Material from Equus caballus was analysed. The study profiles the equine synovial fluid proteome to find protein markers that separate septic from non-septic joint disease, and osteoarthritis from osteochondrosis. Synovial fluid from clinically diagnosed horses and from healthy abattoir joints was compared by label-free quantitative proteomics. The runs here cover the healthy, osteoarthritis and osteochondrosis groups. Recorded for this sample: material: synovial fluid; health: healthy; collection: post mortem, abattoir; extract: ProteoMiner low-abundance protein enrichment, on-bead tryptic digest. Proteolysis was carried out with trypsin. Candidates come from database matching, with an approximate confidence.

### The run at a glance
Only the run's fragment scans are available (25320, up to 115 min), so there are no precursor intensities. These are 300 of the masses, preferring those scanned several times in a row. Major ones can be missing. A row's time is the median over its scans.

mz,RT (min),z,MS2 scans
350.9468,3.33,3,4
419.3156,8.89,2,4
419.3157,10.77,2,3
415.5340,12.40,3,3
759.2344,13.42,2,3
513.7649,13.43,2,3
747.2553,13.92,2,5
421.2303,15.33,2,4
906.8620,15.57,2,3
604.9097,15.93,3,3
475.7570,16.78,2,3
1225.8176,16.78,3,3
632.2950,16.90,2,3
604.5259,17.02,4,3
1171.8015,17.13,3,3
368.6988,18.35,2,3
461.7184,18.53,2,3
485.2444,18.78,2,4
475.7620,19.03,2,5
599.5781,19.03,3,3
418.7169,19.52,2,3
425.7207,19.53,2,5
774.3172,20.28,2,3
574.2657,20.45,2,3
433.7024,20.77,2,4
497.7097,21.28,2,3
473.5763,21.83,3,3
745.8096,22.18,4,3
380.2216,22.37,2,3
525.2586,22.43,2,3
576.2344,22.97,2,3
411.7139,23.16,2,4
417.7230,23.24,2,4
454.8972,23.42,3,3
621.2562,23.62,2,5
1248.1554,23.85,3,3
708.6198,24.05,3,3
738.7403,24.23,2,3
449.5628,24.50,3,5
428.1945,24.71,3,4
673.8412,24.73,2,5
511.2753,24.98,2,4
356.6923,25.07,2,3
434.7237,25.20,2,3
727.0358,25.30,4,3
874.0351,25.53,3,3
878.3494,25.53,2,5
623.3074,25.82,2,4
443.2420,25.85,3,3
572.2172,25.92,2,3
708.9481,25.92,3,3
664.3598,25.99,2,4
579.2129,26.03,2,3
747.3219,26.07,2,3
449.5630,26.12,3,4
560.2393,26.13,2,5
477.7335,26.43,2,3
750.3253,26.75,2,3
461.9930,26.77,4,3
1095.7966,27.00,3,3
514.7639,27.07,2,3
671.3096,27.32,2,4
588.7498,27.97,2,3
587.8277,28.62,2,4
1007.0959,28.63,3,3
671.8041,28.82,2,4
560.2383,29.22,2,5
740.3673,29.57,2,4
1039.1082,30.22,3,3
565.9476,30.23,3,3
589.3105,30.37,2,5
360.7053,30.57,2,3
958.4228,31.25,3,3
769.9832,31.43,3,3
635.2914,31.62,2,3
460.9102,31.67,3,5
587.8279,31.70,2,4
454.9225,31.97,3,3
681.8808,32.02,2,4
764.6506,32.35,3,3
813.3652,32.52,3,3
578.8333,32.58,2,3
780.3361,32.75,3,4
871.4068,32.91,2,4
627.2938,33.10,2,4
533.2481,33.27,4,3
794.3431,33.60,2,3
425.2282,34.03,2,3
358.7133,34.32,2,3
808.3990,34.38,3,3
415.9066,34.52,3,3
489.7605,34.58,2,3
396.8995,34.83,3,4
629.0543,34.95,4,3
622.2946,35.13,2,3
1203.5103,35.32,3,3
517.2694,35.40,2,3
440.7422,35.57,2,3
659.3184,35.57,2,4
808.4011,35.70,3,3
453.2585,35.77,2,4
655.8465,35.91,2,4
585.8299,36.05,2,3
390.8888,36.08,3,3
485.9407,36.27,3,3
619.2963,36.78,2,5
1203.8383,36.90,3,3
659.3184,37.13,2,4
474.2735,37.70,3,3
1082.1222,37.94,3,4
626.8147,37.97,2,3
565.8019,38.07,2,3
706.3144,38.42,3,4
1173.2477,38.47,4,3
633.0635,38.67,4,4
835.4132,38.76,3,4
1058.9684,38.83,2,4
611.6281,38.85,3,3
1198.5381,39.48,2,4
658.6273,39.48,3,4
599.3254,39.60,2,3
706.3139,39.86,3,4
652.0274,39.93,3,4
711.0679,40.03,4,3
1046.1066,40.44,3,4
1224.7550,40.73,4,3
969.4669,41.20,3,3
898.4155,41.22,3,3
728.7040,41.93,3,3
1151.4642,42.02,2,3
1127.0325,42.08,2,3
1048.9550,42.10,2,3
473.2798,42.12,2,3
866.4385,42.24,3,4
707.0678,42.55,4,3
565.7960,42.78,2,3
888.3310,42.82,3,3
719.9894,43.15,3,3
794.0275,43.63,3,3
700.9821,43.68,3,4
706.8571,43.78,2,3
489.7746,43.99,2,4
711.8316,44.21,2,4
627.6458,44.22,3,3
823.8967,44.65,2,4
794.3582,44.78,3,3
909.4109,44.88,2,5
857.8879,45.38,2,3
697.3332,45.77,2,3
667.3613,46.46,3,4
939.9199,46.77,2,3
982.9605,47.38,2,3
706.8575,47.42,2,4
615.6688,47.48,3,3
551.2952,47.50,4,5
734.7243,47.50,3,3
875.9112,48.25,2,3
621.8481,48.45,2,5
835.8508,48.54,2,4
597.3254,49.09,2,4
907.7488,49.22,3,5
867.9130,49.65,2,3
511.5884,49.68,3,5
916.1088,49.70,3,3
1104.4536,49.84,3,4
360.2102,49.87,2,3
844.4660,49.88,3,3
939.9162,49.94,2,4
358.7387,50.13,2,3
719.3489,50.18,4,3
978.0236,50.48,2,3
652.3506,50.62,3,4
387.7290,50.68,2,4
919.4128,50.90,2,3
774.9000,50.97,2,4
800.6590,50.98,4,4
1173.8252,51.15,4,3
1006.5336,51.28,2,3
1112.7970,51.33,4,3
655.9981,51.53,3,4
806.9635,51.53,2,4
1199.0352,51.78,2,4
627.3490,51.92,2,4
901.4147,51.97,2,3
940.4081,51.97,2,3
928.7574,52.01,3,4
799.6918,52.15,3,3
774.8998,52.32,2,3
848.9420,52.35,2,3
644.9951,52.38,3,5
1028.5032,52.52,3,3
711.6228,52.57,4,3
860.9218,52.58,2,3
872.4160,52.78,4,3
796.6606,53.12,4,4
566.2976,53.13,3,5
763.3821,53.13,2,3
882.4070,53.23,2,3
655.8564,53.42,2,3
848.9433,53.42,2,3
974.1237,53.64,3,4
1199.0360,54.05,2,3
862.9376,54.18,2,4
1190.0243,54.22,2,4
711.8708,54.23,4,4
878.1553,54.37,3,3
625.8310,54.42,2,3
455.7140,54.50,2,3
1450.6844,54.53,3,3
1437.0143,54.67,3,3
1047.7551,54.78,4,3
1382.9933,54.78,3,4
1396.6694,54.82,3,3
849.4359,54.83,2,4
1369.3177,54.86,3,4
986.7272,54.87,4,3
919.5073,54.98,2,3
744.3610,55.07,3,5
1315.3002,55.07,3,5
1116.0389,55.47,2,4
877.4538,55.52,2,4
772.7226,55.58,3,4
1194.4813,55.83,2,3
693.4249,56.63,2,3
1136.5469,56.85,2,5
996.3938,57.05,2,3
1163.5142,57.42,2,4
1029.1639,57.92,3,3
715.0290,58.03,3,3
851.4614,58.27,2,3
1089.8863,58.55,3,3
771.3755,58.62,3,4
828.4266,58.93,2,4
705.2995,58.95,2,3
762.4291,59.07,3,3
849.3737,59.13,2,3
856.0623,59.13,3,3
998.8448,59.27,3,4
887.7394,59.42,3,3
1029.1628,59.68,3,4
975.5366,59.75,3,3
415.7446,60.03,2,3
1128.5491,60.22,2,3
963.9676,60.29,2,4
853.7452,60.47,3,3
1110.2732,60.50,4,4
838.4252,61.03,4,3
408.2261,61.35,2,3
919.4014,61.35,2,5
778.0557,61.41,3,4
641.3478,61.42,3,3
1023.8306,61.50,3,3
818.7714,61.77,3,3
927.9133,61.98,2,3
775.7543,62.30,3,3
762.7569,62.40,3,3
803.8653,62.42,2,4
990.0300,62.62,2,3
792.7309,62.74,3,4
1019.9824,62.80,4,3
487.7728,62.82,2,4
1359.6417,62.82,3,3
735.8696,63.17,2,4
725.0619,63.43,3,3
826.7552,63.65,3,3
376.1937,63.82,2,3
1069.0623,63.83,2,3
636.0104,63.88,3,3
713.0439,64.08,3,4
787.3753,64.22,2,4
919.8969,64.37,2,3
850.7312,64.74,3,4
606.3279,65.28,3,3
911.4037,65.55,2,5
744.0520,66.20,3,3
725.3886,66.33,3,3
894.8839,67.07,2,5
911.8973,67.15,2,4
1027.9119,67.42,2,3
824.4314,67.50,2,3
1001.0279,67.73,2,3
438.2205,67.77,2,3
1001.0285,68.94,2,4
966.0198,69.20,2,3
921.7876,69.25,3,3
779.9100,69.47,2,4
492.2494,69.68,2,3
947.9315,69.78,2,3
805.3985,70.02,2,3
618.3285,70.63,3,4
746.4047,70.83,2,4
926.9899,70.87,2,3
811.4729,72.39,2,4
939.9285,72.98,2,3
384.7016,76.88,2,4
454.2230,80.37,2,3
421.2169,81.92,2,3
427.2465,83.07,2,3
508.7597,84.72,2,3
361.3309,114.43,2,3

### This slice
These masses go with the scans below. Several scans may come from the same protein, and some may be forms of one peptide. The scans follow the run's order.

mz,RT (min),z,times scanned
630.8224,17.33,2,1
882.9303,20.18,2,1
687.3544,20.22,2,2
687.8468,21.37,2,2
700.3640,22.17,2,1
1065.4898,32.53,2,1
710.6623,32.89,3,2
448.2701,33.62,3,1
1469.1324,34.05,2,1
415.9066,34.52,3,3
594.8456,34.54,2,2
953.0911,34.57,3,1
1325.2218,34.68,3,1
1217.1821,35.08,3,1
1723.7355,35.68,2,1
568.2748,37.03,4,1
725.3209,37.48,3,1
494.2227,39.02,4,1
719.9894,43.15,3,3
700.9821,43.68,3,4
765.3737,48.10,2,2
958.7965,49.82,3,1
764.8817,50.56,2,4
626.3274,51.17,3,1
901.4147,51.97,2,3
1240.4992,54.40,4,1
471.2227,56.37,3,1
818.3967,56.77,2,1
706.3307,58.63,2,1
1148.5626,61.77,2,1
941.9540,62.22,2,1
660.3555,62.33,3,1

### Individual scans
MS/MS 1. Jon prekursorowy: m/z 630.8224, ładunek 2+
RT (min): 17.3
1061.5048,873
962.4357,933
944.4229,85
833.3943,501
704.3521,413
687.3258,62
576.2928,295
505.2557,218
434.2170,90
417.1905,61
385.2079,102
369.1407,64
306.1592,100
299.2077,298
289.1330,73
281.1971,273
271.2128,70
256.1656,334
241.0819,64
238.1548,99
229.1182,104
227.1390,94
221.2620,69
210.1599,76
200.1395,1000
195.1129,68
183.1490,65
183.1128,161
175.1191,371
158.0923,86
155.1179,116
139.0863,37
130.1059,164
Fragment matches: [(175.12, "y1 +R"), (306.16, "y2 +M"), (434.22, "y3 +Q"), (505.26, "y4 +A"), (576.29, "y5 +A"), (704.35, "y6 +Q"), (833.39, "y7 +E"), (962.44, "y8 +E"), (1061.50, "y9 +V"), (200.14, "b2 +AK"), (299.21, "b3 +V"), (158.09, "y1-NH3"), (289.13, "y2-NH3"), (417.19, "y3-NH3"), (687.33, "y6-NH3"), (944.42, "y8-H2O"), (183.11, "b2-NH3"), (281.20, "b3-H2O"), (271.21, "a3"), (229.12, "int(VE)")]
Peptide: AKVEEQAAQMR
Match confidence: 0.99

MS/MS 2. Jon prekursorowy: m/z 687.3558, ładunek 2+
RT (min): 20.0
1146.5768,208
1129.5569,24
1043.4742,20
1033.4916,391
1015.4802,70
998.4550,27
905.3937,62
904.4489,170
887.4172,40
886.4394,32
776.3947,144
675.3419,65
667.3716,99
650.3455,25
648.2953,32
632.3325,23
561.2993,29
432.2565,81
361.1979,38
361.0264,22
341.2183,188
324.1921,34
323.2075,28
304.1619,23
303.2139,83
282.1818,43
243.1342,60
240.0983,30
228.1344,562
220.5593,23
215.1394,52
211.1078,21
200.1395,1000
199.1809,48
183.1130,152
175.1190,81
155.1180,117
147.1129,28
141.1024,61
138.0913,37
Fragment matches: [(147.11, "y1 +K"), (303.21, "y2 +R"), (432.26, "y3 +E"), (561.30, "y4 +E"), (675.34, "y5 +N"), (776.39, "y6 +T"), (904.45, "y7 +Q"), (1033.49, "y8 +E"), (1146.58, "y9 +I"), (228.13, "b2 +NL"), (341.22, "b3 +I"), (886.44, "y7-H2O"), (887.42, "y7-NH3"), (1015.48, "y8-H2O"), (1129.56, "y9-NH3"), (211.11, "b2-NH3"), (323.21, "b3-H2O"), (324.19, "b3-NH3"), (200.14, "a2"), (215.14, "int(IE-CO)"), (243.13, "int(IE)")]
Peptide: NLIEQTNEERK
Match confidence: 0.99

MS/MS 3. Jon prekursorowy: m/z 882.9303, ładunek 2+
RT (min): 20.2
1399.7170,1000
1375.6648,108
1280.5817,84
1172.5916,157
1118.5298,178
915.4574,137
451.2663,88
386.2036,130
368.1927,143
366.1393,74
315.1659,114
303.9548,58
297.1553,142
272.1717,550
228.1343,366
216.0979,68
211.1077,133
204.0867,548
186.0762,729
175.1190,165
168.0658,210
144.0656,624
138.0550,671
Fragment matches: [(175.12, "y1 +R"), (272.17, "y2 +P"), (915.46, "y9"), (1172.59, "y12 +SAV"), (228.13, "b2 +VQ"), (315.17, "b3 +S"), (386.20, "b4 +A"), (211.11, "b2-NH3"), (297.16, "b3-H2O"), (368.19, "b4-H2O"), (138.06, "HexNAc fragment oxonium"), (144.07, "HexNAc fragment oxonium"), (168.07, "HexNAc-2H2O oxonium"), (186.08, "HexNAc-H2O oxonium"), (204.09, "HexNAc oxonium"), (366.14, "HexHexNAc oxonium"), (1399.72, "Y0"), (216.10, "int(QS)")]
Peptide: VQSAVGTGPTTEPR and O-linked sugar of composition HexNAc1Hex1 (+365.132 Da), position not fixed by the fragments
Match confidence: 0.90

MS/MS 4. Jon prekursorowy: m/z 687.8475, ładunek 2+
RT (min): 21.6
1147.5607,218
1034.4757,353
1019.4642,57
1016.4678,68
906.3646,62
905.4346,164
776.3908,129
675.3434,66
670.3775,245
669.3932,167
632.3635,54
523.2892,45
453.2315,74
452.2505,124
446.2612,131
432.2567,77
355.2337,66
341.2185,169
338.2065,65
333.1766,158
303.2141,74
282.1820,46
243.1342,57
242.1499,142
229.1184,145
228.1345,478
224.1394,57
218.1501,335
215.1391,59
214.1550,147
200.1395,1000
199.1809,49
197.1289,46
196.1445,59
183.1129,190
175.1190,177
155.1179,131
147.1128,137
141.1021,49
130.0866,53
Compared with scan 2, the neutral mass is about 0.98 Da heavier. Recurring here: scan 2's b2, b3, y1, y2, y3, y5 and y6. Moved by the same mass: scan 2's y7 to 905.43, y8 to 1034.48, y9 to 1147.56.
Fragment matches: [(147.11, "y1 +K"), (303.21, "y2 +R"), (432.26, "y3 +E"), (675.34, "y5 +NE"), (776.39, "y6 +T"), (905.43, "y7 +Q(+0.98)"), (1034.48, "y8 +E"), (1147.56, "y9 +I"), (228.13, "b2 +NL"), (341.22, "b3 +I"), (130.09, "y1-NH3"), (1016.47, "y8-H2O"), (452.25, "b4-H2O"), (453.23, "b4-NH3"), (200.14, "a2"), (215.14, "int(IE-CO)"), (243.13, "int(IE)")]
Peptide: NLIEQ(+0.98)TNEERK
Match confidence: 0.99

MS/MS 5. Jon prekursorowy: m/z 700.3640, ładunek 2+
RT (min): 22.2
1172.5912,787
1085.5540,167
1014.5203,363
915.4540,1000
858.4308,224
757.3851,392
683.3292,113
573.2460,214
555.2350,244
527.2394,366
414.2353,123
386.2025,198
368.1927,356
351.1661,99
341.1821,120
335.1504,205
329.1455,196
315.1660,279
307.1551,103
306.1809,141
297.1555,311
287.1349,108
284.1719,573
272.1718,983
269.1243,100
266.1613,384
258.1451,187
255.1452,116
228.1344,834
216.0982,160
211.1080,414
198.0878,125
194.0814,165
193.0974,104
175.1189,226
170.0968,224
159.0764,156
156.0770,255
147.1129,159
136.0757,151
Fragment matches: [(175.12, "y1 +R"), (272.17, "y2 +P"), (757.39, "y7"), (858.43, "y8 +T"), (915.45, "y9 +G"), (1014.52, "y10 +V"), (1085.55, "y11 +A"), (1172.59, "y12 +S"), (228.13, "b2 +VQ"), (315.17, "b3 +S"), (386.20, "b4 +A"), (255.15, "y2-NH3"), (211.11, "b2-NH3"), (297.16, "b3-H2O"), (368.19, "b4-H2O"), (683.33, "b8-NH3"), (159.08, "int(SA)"), (198.09, "int(QS-H2O)"), (216.10, "int(QS)"), (258.15, "int(SAV)"), (269.12, "int(QSA-H2O)"), (287.13, "int(QSA)")]
Peptide: VQSAVGTGPTTEPR
Match confidence: 0.99

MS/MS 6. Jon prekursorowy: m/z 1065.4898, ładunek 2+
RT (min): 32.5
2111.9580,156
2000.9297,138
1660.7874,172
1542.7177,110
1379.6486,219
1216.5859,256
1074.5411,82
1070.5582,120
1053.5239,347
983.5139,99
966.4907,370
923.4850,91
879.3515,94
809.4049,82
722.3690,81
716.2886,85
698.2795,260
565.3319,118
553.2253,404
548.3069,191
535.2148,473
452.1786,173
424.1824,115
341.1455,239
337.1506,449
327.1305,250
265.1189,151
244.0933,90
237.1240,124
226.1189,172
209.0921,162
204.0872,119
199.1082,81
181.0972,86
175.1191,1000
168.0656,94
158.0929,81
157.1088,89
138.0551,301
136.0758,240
Fragment matches: [(175.12, "y1 +R"), (565.33, "y4 +PHR"), (983.51, "y8"), (1070.56, "y9 +S"), (1660.79, "y13"), (2000.93, "y16 +PQD"), (157.11, "y1-H2O"), (158.09, "y1-NH3"), (548.31, "y4-NH3"), (722.37, "y6-NH3"), (966.49, "y8-NH3"), (1053.52, "y9-NH3"), (1216.59, "y10-NH3"), (1379.65, "y11-NH3"), (1542.72, "y12-NH3"), (209.09, "b2-H2O"), (337.15, "b3-H2O"), (452.18, "b4-H2O"), (553.23, "b5-H2O"), (716.29, "b6-H2O"), (879.35, "b7-H2O"), (199.11, "a2"), (226.12, "int(PQ)"), (237.12, "int(TY-CO)"), (244.09, "int(QD)"), (265.12, "int(TY)"), (341.15, "int(PQD)"), (136.08, "Y immonium")]
Peptide: EPQDTYYYSPFSSPHRR
Match confidence: 0.90

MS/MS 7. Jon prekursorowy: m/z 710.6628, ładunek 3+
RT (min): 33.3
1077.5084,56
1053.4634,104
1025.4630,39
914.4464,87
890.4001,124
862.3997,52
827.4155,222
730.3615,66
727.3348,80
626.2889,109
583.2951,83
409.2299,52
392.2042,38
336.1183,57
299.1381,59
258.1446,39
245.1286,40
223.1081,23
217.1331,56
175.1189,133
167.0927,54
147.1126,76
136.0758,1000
Fragment matches: [(175.12, "y1 +R"), (409.23, "y3 +PH"), (583.30, "y5 +SS"), (730.36, "y6 +F"), (827.42, "y7 +P"), (914.45, "y8 +S"), (1077.51, "y9 +Y"), (626.29, "b5"), (727.33, "b6 +T"), (890.40, "b7 +Y"), (1053.46, "b8 +Y"), (392.20, "y3-NH3"), (862.40, "a7"), (1025.46, "a8"), (217.13, "int(PF-CO)"), (245.13, "int(PF)"), (136.08, "Y immonium")]
Peptide: REPQDTYYYSPFSSPHR
Match confidence: 0.99

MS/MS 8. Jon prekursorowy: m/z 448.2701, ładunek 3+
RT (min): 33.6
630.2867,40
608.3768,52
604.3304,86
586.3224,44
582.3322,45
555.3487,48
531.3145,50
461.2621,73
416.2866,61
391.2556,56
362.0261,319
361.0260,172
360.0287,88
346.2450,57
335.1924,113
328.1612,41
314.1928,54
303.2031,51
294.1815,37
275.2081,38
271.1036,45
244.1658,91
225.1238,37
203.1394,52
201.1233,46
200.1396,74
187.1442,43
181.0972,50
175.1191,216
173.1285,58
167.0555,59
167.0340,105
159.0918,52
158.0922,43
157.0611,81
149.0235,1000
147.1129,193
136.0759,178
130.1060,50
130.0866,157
Fragment matches: [(147.11, "y1 +K"), (275.21, "y2 +K"), (346.25, "y3 +A"), (604.33, "y5 +EE"), (130.09, "y1-NH3"), (586.32, "y5-H2O"), (225.12, "b2-NH3"), (608.38, "b6-H2O")]
Peptide: (+26.02)-KSLLGTLEEAKK
Match confidence: 0.25

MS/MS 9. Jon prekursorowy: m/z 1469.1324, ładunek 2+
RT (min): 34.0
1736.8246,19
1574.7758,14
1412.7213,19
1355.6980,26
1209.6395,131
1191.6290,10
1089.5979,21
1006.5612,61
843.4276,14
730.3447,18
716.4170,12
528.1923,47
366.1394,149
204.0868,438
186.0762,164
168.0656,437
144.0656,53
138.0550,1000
Fragment matches: none
Peptide: no reliable match

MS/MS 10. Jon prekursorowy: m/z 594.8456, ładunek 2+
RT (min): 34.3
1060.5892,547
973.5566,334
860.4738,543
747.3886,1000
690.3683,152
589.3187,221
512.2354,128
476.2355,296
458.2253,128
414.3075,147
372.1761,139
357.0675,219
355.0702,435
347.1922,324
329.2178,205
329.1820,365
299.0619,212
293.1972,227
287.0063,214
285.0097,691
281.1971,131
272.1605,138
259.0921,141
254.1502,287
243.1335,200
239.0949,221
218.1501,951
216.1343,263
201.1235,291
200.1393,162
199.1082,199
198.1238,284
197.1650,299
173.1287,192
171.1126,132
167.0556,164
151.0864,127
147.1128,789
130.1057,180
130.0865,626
Fragment matches: [(147.11, "y1 +K"), (218.15, "y2 +A"), (347.19, "y3 +E"), (476.24, "y4 +E"), (589.32, "y5 +L"), (690.37, "y6 +T"), (747.39, "y7 +G"), (860.47, "y8 +L"), (973.56, "y9 +L"), (1060.59, "y10 +S"), (216.13, "b2 +KS"), (329.22, "b3 +L"), (130.09, "y1-NH3"), (200.14, "y2-H2O"), (201.12, "y2-NH3"), (329.18, "y3-H2O"), (458.23, "y4-H2O"), (198.12, "b2-H2O"), (199.11, "b2-NH3"), (171.11, "int(LG)"), (243.13, "int(LE)"), (254.15, "int(LGT-H2O)"), (259.09, "int(EE)"), (272.16, "int(LGT)"), (372.18, "int(LEE)")]
Peptide: KSLLGTLEEAK
Match confidence: 0.99

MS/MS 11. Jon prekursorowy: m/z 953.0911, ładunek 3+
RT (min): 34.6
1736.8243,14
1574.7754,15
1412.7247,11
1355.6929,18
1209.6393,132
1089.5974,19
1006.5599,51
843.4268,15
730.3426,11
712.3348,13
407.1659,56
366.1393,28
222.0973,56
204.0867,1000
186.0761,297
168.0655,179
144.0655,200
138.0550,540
Fragment matches: none
Peptide: unknown

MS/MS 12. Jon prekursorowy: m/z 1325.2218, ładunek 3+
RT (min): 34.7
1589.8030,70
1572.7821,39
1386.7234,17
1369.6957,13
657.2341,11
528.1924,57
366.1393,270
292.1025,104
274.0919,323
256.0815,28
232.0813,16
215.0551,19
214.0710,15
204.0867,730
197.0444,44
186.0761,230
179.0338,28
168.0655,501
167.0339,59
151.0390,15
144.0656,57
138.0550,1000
Fragment matches: none
Peptide: none found

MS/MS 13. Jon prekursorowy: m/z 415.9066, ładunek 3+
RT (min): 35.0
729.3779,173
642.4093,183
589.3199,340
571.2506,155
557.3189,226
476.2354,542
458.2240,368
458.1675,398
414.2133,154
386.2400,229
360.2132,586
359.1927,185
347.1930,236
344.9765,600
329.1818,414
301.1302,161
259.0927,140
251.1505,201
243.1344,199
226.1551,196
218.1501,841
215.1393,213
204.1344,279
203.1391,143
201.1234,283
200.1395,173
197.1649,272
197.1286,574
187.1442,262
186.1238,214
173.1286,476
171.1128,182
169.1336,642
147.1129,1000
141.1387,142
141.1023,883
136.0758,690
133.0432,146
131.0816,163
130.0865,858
Compared with scan 10, this peptide measures about 57.02 Da heavier. Recurring here: that scan's y1, y2, y3, y4 and y5. Moved by the same mass: that scan's b3 to 386.24.
Fragment matches: [(147.11, "y1 +K"), (218.15, "y2 +A"), (347.19, "y3 +E"), (476.24, "y4 +E"), (589.32, "y5 +L"), (186.12, "b1 +(+57.02)-K"), (386.24, "b3 +SL"), (130.09, "y1-NH3"), (200.14, "y2-H2O"), (201.12, "y2-NH3"), (329.18, "y3-H2O"), (458.22, "y4-H2O"), (729.38, "y7-H2O")]
Peptide: (+57.02)-KSLLGTLEEAK
Match confidence: 0.65
Runners-up: K(+57.02)SLLGTLEEAK 0.20
These differ only in where the modification sits.

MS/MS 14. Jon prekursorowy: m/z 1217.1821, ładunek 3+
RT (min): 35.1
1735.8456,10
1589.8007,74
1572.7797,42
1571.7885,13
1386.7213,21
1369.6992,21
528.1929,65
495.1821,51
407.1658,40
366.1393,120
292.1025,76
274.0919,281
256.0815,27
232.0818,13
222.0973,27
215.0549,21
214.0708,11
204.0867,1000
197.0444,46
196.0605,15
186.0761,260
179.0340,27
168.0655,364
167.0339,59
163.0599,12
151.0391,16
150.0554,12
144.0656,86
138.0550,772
Fragment matches: none
Peptide: none found

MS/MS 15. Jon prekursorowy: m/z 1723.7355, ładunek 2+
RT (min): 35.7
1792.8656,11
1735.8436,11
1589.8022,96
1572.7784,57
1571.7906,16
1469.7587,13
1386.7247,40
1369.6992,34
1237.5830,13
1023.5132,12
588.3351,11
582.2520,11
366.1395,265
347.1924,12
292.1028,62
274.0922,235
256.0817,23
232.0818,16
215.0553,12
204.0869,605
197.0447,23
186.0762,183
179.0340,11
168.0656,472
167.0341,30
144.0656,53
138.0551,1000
Fragment matches: none
Peptide: unknown

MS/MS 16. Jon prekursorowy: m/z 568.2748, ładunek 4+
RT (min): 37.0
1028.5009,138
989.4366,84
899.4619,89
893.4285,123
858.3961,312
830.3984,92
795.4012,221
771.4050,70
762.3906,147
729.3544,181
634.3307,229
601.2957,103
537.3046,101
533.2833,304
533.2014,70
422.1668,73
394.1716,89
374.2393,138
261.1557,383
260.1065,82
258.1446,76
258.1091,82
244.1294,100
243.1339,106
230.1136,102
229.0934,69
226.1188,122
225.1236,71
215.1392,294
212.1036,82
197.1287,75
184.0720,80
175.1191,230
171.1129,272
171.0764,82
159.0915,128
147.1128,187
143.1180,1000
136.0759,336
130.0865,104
Fragment matches: [(147.11, "y1 +K"), (261.16, "y2 +N"), (374.24, "y3 +I"), (537.30, "y4 +Y"), (795.40, "y7 +GSN"), (171.11, "b2 +AV"), (258.14, "b3 +S"), (771.41, "b7"), (899.46, "b8 +Q"), (1028.50, "b9 +E"), (130.09, "y1-NH3"), (244.13, "y2-NH3"), (143.12, "a2"), (212.10, "int(TQ-H2O)"), (215.14, "int(EL-CO)"), (225.12, "int(EL-H2O)"), (230.11, "int(TQ)"), (243.13, "int(EL)"), (258.11, "int(QE)"), (422.17, "int(GSNY)"), (136.08, "Y immonium")]
Peptide: AVSDRELQEMSTQGSNYINK
Match confidence: 0.99

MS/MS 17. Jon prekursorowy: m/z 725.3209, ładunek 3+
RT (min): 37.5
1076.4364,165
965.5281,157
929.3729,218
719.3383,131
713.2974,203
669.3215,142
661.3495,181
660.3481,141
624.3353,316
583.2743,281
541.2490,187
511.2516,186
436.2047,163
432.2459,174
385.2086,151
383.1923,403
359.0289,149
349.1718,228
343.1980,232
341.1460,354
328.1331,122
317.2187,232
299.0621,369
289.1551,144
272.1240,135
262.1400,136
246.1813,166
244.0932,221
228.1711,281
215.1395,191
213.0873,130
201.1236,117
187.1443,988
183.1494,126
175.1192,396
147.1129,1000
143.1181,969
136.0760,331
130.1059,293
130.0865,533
Fragment matches: [(175.12, "y1 +R"), (541.25, "y4 +NHD"), (713.30, "y6 +GD"), (929.37, "y8 +SE"), (1076.44, "y9 +F"), (383.19, "b3 +(+57.02)-LPD"), (511.25, "b4 +Q"), (624.34, "b5 +L"), (143.12, "a1"), (341.15, "int(PDQ)")]
Peptide: (+57.02)-LPDQLPM(+15.99)TEFSEGDNHDR
Match confidence: 0.35
Runners-up: (+57.02)-LPDQLP(+15.99)MTEFSEGDNHDR 0.05
These differ only in where the modification sits.

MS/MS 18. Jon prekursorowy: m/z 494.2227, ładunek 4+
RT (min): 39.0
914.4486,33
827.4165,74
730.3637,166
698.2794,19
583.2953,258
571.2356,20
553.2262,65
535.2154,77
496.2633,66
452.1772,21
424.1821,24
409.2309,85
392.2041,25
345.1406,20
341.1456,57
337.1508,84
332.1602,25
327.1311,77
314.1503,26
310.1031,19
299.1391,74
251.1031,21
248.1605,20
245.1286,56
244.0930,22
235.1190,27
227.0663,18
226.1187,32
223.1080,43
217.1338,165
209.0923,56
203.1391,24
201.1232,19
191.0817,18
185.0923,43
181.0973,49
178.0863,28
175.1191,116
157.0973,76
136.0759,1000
Compared with scan 6, the neutral mass is about 156.10 Da lighter. Recurring here: scan 6's y1. Shifted by that mass: that scan's y4 to 409.23 (y3 here), y8 to 827.42 (y7 here), y9 to 914.45 (y8 here).
Fragment matches: [(175.12, "y1 +R"), (409.23, "y3 +PH"), (496.26, "y4 +S"), (583.30, "y5 +S"), (730.36, "y6 +F"), (827.42, "y7 +P"), (914.45, "y8 +S"), (571.24, "b5"), (392.20, "y3-NH3"), (209.09, "b2-H2O"), (337.15, "b3-H2O"), (452.18, "b4-H2O"), (553.23, "b5-H2O"), (157.10, "int(SP-CO)"), (185.09, "int(SP)"), (217.13, "int(PF-CO)"), (223.11, "int(YS-CO)"), (226.12, "int(PQ)"), (235.12, "int(PH)"), (244.09, "int(QD)"), (245.13, "int(PF)"), (251.10, "int(YS)"), (314.15, "int(SPF-H2O)"), (327.13, "int(QDT-H2O)"), (332.16, "int(SPF)"), (341.15, "int(PQD)"), (345.14, "int(QDT)"), (136.08, "Y immonium")]
Peptide: EPQDTYYYSPFSSPHR
Match confidence: 0.99

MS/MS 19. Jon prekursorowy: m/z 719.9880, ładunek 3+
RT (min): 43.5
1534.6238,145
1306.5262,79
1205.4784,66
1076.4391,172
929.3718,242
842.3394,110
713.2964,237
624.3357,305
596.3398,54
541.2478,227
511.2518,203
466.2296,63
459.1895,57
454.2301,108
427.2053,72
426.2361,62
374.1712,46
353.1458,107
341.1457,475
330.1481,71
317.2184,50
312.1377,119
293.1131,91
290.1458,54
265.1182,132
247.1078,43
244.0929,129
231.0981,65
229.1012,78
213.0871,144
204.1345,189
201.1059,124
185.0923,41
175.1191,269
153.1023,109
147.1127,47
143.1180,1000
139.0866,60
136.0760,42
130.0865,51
Fragment matches: [(175.12, "y1 +R"), (290.15, "y2 +D"), (427.21, "y3 +H"), (541.25, "y4 +N"), (713.30, "y6 +GD"), (842.34, "y7 +E"), (929.37, "y8 +S"), (1076.44, "y9 +F"), (1205.48, "y10 +E"), (1306.53, "y11 +T"), (1534.62, "y13 +PM"), (511.25, "b4"), (624.34, "b5 +L"), (143.12, "a1"), (596.34, "a5"), (185.09, "int(PD-CO)"), (201.11, "int(PM-CO)"), (213.09, "int(PD)"), (229.10, "int(PM)"), (231.10, "int(TE)"), (244.09, "int(DQ)"), (312.14, "int(PMT-H2O)"), (330.15, "int(PMT)"), (341.15, "int(PDQ)"), (454.23, "int(PDQL)"), (459.19, "int(PMTE)")]
Peptide: (+57.02)-LPDQLPMTEFSEGDNHDR
Match confidence: 0.70

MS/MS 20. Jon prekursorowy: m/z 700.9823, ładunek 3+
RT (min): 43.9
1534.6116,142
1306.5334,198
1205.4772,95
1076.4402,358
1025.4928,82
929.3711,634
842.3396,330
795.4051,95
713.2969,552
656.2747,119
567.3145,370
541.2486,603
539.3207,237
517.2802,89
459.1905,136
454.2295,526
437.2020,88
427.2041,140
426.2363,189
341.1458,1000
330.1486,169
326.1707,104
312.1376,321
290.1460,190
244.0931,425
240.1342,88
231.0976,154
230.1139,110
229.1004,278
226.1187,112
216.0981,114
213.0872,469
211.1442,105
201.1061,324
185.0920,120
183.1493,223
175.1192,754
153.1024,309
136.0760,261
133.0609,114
Fragment matches: [(175.12, "y1 +R"), (290.15, "y2 +D"), (427.20, "y3 +H"), (541.25, "y4 +N"), (656.27, "y5 +D"), (713.30, "y6 +G"), (842.34, "y7 +E"), (929.37, "y8 +S"), (1076.44, "y9 +F"), (1205.48, "y10 +E"), (1306.53, "y11 +T"), (1534.61, "y13 +PM"), (211.14, "b2 +LP"), (326.17, "b3 +D"), (454.23, "b4 +Q"), (567.31, "b5 +L"), (795.41, "b7 +PM"), (1025.49, "b9 +TE"), (437.20, "b4-NH3"), (183.15, "a2"), (426.24, "a4"), (539.32, "a5"), (185.09, "int(PD-CO)"), (201.11, "int(PM-CO)"), (213.09, "int(PD)"), (216.10, "int(DQ-CO)"), (229.10, "int(PM)"), (231.10, "int(TE)"), (244.09, "int(DQ)"), (312.14, "int(PMT-H2O)"), (330.15, "int(PMT)"), (341.15, "int(PDQ)"), (459.19, "int(PMTE)")]
Peptide: LPDQLPMTEFSEGDNHDR
Match confidence: 0.99

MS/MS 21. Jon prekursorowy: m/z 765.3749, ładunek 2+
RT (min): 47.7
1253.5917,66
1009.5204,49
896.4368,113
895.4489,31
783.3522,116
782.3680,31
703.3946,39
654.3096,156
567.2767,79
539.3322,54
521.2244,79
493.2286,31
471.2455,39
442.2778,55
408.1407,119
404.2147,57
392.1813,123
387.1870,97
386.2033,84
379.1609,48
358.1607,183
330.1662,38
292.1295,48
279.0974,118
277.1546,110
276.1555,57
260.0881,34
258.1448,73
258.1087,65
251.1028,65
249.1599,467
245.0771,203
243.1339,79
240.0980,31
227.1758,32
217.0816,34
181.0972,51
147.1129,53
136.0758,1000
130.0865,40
Fragment matches: [(147.11, "y1 +K"), (276.16, "y2 +E"), (404.21, "y3 +Q"), (567.28, "y4 +Y"), (654.31, "y5 +S"), (783.35, "y6 +Q(+0.98)"), (896.44, "y7 +L"), (1009.52, "y8 +L"), (1253.59, "y10 +DE"), (277.15, "b2 +LY"), (392.18, "b3 +D"), (521.22, "b4 +E"), (130.09, "y1-NH3"), (258.14, "y2-H2O"), (386.20, "y3-H2O"), (387.19, "y3-NH3"), (249.16, "a2"), (493.23, "a4"), (217.08, "int(Q(+0.98)S)"), (227.18, "int(LL)"), (240.10, "int(QE-H2O)"), (243.13, "int(EL)"), (245.08, "int(DE)"), (251.10, "int(SY)"), (258.11, "int(QE)"), (279.10, "int(YD)"), (292.13, "int(YQ)"), (330.17, "int(LQ(+0.98)S)"), (358.16, "int(DEL)"), (379.16, "int(SYQ)"), (408.14, "int(YDE)"), (471.25, "int(DELL)"), (136.08, "Y immonium")]
Peptide: LYDELLQ(+0.98)SYQEK
Match confidence: 0.98

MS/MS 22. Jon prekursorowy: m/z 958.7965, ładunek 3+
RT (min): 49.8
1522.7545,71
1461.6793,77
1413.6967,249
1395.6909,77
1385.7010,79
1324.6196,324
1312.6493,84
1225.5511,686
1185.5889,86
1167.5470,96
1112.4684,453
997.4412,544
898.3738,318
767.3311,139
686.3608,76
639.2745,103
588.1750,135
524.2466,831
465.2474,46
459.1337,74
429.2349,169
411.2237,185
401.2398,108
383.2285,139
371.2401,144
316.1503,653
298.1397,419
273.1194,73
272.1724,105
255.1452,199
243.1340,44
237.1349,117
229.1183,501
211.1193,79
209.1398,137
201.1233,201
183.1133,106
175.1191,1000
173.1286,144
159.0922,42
Fragment matches: [(175.12, "y1 +R"), (524.25, "y4 +SFD"), (639.27, "y5 +D"), (767.33, "y6 +Q"), (898.37, "y7 +M"), (997.44, "y8 +V"), (1112.47, "y9 +D"), (1225.55, "y10 +L"), (1324.62, "y11 +V"), (1461.68, "y12 +H"), (229.12, "b2 +ID"), (316.15, "b3 +S"), (429.23, "b4 +L"), (1312.65, "b11"), (1413.70, "b12 +T"), (273.12, "y2-NH3"), (298.14, "b3-H2O"), (411.22, "b4-H2O"), (1395.69, "b12-H2O"), (201.12, "a2"), (401.24, "a4"), (1385.70, "a12"), (209.14, "int(HV-CO)"), (237.13, "int(HV)"), (243.13, "int(LE)"), (465.25, "int(HVLD)")]
Peptide: IDSLLENDRQQTHVLDVMQDSFDR
Match confidence: 0.99

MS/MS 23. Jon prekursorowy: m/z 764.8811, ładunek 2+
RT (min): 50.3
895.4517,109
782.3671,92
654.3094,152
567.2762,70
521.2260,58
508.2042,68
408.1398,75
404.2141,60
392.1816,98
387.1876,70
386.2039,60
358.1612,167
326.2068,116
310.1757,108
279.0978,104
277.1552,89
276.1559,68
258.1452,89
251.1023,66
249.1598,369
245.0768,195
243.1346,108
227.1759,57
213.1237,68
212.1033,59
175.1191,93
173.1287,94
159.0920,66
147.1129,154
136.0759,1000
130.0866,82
Against scan 21, this peptide measures about 0.99 Da lighter. Recurring here: scan 21's b2, b3, b4, y1, y2, y3, y4 and y5. Shifted by that mass: scan 21's y6 to 782.37, y7 to 895.45.
Fragment matches: [(147.11, "y1 +K"), (276.16, "y2 +E"), (404.21, "y3 +Q"), (567.28, "y4 +Y"), (654.31, "y5 +S"), (782.37, "y6 +Q"), (895.45, "y7 +L"), (277.16, "b2 +LY"), (392.18, "b3 +D"), (521.23, "b4 +E"), (130.09, "y1-NH3"), (258.15, "y2-H2O"), (386.20, "y3-H2O"), (387.19, "y3-NH3"), (249.16, "a2"), (227.18, "int(LL)"), (243.13, "int(EL)"), (245.08, "int(DE)"), (251.10, "int(SY)"), (279.10, "int(YD)"), (358.16, "int(DEL)"), (408.14, "int(YDE)"), (508.20, "int(SYQE)"), (136.08, "Y immonium")]
Peptide: LYDELLQSYQEK
Match confidence: 0.99

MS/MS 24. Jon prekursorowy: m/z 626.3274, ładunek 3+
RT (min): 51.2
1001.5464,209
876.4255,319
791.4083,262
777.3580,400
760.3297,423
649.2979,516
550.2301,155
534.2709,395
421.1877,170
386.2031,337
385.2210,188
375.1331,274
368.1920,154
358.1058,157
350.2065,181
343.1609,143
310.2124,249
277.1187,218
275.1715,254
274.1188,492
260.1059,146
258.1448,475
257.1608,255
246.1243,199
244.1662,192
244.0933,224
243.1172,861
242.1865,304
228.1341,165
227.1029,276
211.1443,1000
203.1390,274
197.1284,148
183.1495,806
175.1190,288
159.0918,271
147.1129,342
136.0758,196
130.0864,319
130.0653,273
Fragment matches: [(147.11, "y1 +K"), (275.17, "y2 +Q"), (534.27, "y4 +MQ"), (649.30, "y5 +D"), (777.36, "y6 +Q"), (876.43, "y7 +V"), (242.19, "b2 +LK"), (791.41, "b6"), (1001.55, "b8 +PL"), (130.09, "y1-NH3"), (257.16, "y2-H2O"), (258.14, "y2-NH3"), (385.22, "y3-H2O"), (386.20, "y3-NH3"), (760.33, "y6-NH3"), (310.21, "int(PLV)"), (343.16, "int(VQD)"), (375.13, "int(QDM)"), (421.19, "int(SWF)"), (550.23, "int(SWFE)"), (159.09, "W immonium")]
Peptide: LKSWFEPLVQDMQQK
Match confidence: 0.99

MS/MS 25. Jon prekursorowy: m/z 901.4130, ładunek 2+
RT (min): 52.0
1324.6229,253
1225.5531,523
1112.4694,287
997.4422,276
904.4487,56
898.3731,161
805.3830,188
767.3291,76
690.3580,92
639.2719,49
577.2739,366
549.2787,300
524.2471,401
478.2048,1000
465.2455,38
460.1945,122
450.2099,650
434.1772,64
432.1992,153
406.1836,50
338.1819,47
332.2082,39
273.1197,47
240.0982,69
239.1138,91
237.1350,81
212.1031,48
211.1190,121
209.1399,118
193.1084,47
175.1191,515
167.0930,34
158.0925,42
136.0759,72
Relative to scan 22, this peptide measures about 1072.56 Da lighter. Recurring here: scan 22's y4, y5, y6, y7, y8, y9, y10 and y11. Shifted by that mass: that scan's b11 to 240.10 (b2 here).
Fragment matches: [(175.12, "y1 +R"), (524.25, "y4 +SFD"), (639.27, "y5 +D"), (767.33, "y6 +Q"), (898.37, "y7 +M"), (997.44, "y8 +V"), (1112.47, "y9 +D"), (1225.55, "y10 +L"), (1324.62, "y11 +V"), (240.10, "b2 +(-17.03)-QQ"), (478.20, "b4 +TH"), (577.27, "b5 +V"), (690.36, "b6 +L"), (805.38, "b7 +D"), (904.45, "b8 +V"), (158.09, "y1-NH3"), (273.12, "y2-NH3"), (460.19, "b4-H2O"), (212.10, "a2"), (450.21, "a4"), (549.28, "a5"), (209.14, "int(HV-CO)"), (211.12, "int(TH-CO)"), (237.14, "int(HV)"), (239.11, "int(TH)"), (338.18, "int(THV)"), (465.25, "int(HVLD)")]
Peptide: (-17.03)-QQTHVLDVMQDSFDR
Match confidence: 0.99

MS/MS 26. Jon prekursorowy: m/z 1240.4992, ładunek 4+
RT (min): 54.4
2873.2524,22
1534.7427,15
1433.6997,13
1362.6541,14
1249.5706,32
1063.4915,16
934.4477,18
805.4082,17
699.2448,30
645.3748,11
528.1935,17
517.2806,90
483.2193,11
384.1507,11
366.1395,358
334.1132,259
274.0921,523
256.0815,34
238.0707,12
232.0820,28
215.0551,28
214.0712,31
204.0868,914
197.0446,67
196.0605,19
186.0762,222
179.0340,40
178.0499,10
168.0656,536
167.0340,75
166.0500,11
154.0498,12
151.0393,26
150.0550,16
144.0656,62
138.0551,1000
Fragment matches: none
Peptide: no reliable match

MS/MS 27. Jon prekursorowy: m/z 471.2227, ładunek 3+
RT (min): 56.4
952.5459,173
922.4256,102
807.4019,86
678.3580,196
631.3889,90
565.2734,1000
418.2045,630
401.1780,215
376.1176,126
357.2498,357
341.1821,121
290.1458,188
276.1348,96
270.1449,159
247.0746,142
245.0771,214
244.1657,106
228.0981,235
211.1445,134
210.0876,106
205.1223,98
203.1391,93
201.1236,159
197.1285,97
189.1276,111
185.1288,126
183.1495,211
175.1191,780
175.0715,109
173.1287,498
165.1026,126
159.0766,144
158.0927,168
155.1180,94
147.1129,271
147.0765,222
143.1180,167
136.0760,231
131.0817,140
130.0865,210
Fragment matches: [(175.12, "y1 +R"), (290.15, "y2 +D"), (418.20, "y3 +Q"), (565.27, "y4 +F"), (678.36, "y5 +L"), (807.40, "y6 +E"), (922.43, "y7 +D"), (159.08, "b2 +AS"), (158.09, "y1-NH3"), (401.18, "y3-NH3"), (228.10, "b3-H2O"), (341.18, "b4-H2O"), (131.08, "a2"), (147.08, "int(SS-CO)"), (173.13, "int(SI-CO)"), (175.07, "int(SS)"), (201.12, "int(SI)"), (245.08, "int(DE)"), (247.07, "int(MD)"), (276.13, "int(FQ)"), (376.12, "int(MDE)")]
Peptide: ASSIMDELFQDR
Match confidence: 0.99

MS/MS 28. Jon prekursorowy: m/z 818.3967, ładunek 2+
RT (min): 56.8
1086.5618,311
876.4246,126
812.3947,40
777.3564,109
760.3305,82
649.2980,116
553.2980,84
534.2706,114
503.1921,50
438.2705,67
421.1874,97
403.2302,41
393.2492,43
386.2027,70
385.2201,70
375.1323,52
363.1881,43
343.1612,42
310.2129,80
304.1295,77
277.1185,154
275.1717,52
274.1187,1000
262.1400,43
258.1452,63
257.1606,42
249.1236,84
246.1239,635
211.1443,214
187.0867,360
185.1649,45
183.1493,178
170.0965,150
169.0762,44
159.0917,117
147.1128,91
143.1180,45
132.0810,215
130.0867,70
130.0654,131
Against scan 24, this peptide measures about 241.18 Da lighter. The peaks in common include scan 24's y1, y2, y4, y5, y6 and y7.
Fragment matches: [(147.11, "y1 +K"), (275.17, "y2 +Q"), (403.23, "y3 +Q"), (534.27, "y4 +M"), (649.30, "y5 +D"), (777.36, "y6 +Q"), (876.42, "y7 +V"), (1086.56, "y9 +PL"), (274.12, "b2 +SW"), (421.19, "b3 +F"), (130.09, "y1-NH3"), (257.16, "y2-H2O"), (258.15, "y2-NH3"), (385.22, "y3-H2O"), (386.20, "y3-NH3"), (760.33, "y6-NH3"), (246.12, "a2"), (183.15, "int(PL-CO)"), (211.14, "int(PL)"), (249.12, "int(FE-CO)"), (277.12, "int(FE)"), (310.21, "int(PLV)"), (343.16, "int(VQD)"), (375.13, "int(QDM)"), (438.27, "int(PLVQ)"), (503.19, "int(QDMQ)"), (553.30, "int(PLVQD)"), (159.09, "W immonium")]
Peptide: SWFEPLVQDMQQK
Match confidence: 0.99

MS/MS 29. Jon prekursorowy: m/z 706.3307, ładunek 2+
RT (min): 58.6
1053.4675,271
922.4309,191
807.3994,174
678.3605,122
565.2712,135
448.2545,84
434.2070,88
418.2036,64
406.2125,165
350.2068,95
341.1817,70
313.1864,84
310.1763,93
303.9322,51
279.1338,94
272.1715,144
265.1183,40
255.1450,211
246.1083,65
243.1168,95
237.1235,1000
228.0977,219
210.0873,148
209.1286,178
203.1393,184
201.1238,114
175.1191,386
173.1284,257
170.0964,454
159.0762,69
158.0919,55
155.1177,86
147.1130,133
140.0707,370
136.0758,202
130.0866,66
The same neutral mass as scan 27, in a different charge state, but 2 min later. Recurring here: scan 27's b2, y1, y3, y4, y5, y6 and y7.
Fragment matches: [(175.12, "y1 +R"), (418.20, "y3 +QD"), (565.27, "y4 +F"), (678.36, "y5 +L"), (807.40, "y6 +E"), (922.43, "y7 +D"), (1053.47, "y8 +M"), (159.08, "b2 +AS"), (246.11, "b3 +S"), (158.09, "y1-NH3"), (228.10, "b3-H2O"), (341.18, "b4-H2O")]
Peptide: ASSIMDELFQDR
Match confidence: 0.99

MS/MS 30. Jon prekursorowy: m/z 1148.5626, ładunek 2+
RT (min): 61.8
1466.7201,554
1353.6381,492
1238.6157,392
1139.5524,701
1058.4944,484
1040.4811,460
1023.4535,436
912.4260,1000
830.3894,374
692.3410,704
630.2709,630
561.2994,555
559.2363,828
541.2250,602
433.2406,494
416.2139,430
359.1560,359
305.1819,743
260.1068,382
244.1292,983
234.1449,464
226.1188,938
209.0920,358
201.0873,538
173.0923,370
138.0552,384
Fragment matches: [(234.14, "y2 +SK"), (305.18, "y3 +A"), (433.24, "y4 +Q"), (561.30, "y5 +Q"), (692.34, "y6 +M"), (912.43, "y8 +GY"), (1040.48, "y9 +Q"), (1139.55, "y10 +V"), (1238.62, "y11 +V"), (1353.64, "y12 +D"), (1466.72, "y13 +L"), (201.09, "b2 +AE"), (559.24, "b5 +DKD"), (630.27, "b6 +A"), (830.39, "b8 +SL"), (1058.49, "b10 +LD"), (416.21, "y4-NH3"), (1023.45, "y9-NH3"), (541.23, "b5-H2O"), (173.09, "a2"), (244.13, "int(DK)"), (260.11, "int(MQ)"), (359.16, "int(DKD)")]
Peptide: AEDKDASLLDVVQGYMQQASK
Match confidence: 0.99

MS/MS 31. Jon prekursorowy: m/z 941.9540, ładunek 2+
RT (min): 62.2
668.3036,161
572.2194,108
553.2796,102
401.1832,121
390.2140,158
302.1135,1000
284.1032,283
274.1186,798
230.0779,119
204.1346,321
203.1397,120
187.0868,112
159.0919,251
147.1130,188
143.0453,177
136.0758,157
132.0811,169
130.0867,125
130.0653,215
Fragment matches: [(147.11, "y1 +K"), (204.13, "y2 +G"), (390.21, "y3 +W"), (553.28, "y4 +Y"), (668.30, "y5 +D"), (302.11, "b2 +DW"), (401.18, "b3 +V"), (130.09, "y1-NH3"), (284.10, "b2-H2O"), (274.12, "a2"), (230.08, "int(ND)"), (136.08, "Y immonium"), (159.09, "W immonium")]
Peptide: DWVNDGLSSLKDYWGK
Match confidence: 0.90

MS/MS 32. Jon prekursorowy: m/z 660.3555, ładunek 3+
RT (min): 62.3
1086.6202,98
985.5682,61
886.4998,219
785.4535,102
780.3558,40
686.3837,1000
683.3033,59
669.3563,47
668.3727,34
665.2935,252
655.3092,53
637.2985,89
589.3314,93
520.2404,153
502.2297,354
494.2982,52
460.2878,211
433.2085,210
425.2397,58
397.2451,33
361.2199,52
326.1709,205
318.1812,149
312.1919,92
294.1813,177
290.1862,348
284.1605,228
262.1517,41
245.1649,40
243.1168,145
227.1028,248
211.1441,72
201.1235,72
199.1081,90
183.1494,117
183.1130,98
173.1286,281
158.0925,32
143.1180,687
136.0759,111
Fragment matches: [(262.15, "y2 +SR"), (361.22, "y3 +V"), (460.29, "y4 +V"), (589.33, "y5 +E"), (686.38, "y6 +P"), (785.45, "y7 +V"), (886.50, "y8 +T"), (985.57, "y9 +V"), (1086.62, "y10 +T"), (318.18, "b2 +(+57.02)-LF"), (433.21, "b3 +D"), (520.24, "b4 +S"), (683.30, "b5 +Y"), (780.36, "b6 +P"), (158.09, "y1-NH3"), (668.37, "y6-H2O"), (669.36, "y6-NH3"), (502.23, "b4-H2O"), (665.29, "b5-H2O"), (143.12, "a1"), (290.19, "a2"), (655.31, "a5"), (173.13, "int(TV-CO)"), (183.11, "int(TV-H2O)"), (183.15, "int(PI-CO)"), (199.11, "int(PE-CO)"), (201.12, "int(TV)"), (211.14, "int(PI)"), (227.10, "int(PE)"), (294.18, "int(PIT-H2O)"), (312.19, "int(PIT)"), (326.17, "int(VPE)"), (397.25, "int(VTVP)"), (425.24, "int(VPEV)"), (136.08, "Y immonium")]
Peptide: (+57.02)-LFDSYPITVTVPEVVSR
Match confidence: 0.75

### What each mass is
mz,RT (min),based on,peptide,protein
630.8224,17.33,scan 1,AKVEEQAAQMR,APOE
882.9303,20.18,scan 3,VQSAVGTGPTTEPR + O-linked sugar of composition HexNAc1Hex1 (+365.132 Da) (site open),APOE
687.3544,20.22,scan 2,NLIEQTNEERK,CLU
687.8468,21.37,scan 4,NLIEQ(+0.98)TNEERK,CLU
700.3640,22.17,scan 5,VQSAVGTGPTTEPR,APOE
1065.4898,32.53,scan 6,EPQDTYYYSPFSSPHRR,CLU
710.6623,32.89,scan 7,REPQDTYYYSPFSSPHR,CLU
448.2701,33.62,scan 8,(+26.02)-KSLLGTLEEAKK (only a guess),"CLU, if the peptide is right"
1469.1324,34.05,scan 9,no label,-
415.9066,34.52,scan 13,(+57.02)-KSLLGTLEEAK (site uncertain),CLU
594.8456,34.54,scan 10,KSLLGTLEEAK,CLU
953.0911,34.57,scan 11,no label,-
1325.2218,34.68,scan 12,no label,-
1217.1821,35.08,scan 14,no label,-
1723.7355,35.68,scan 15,no label,-
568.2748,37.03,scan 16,AVSDRELQEMSTQGSNYINK,CLU
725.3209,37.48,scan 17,(+57.02)-LPDQLPM(+15.99)TEFSEGDNHDR (only a guess),"CLU, if the peptide is right"
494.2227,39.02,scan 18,EPQDTYYYSPFSSPHR,CLU
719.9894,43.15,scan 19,(+57.02)-LPDQLPMTEFSEGDNHDR (uncertain),"CLU, if the peptide is right"
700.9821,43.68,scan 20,LPDQLPMTEFSEGDNHDR,CLU
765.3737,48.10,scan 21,LYDELLQ(+0.98)SYQEK,CLU
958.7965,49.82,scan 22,IDSLLENDRQQTHVLDVMQDSFDR,CLU
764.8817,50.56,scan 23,LYDELLQSYQEK,CLU
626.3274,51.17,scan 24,LKSWFEPLVQDMQQK,APOE
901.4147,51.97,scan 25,(-17.03)-QQTHVLDVMQDSFDR,CLU
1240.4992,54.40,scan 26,no label,-
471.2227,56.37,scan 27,ASSIMDELFQDR,CLU
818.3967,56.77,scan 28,SWFEPLVQDMQQK,APOE
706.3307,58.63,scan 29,ASSIMDELFQDR,CLU
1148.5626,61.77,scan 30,AEDKDASLLDVVQGYMQQASK,APOC3
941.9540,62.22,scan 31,DWVNDGLSSLKDYWGK,APOC3
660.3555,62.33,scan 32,(+57.02)-LFDSYPITVTVPEVVSR (uncertain),"CLU, if the peptide is right"

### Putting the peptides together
- Scans 1, 3, 5, 24 and 28: 4 peptides of Apolipoprotein E (APOE, F6VBP9). These scans cover residues 245-255, 265-279 and 287-300 of its 303 residues.
- Scans 2, 4, 6, 7, 10, 13, 16, 18, 20, 21, 22, 23, 25, 27 and 29: 11 peptides of Clusterin (CLU, Q29482). These scans cover residues 24-43, 57-77, 158-193, 197-214, 265-282 and 340-351 of its 449 residues. Scans 8, 17, 19 and 32 may belong here too.
- Scans 30 and 31: 2 peptides of Apolipoprotein C-III (APOC3, P0DN28). These scans cover residues 19-39 and 59-74 of its 97 residues.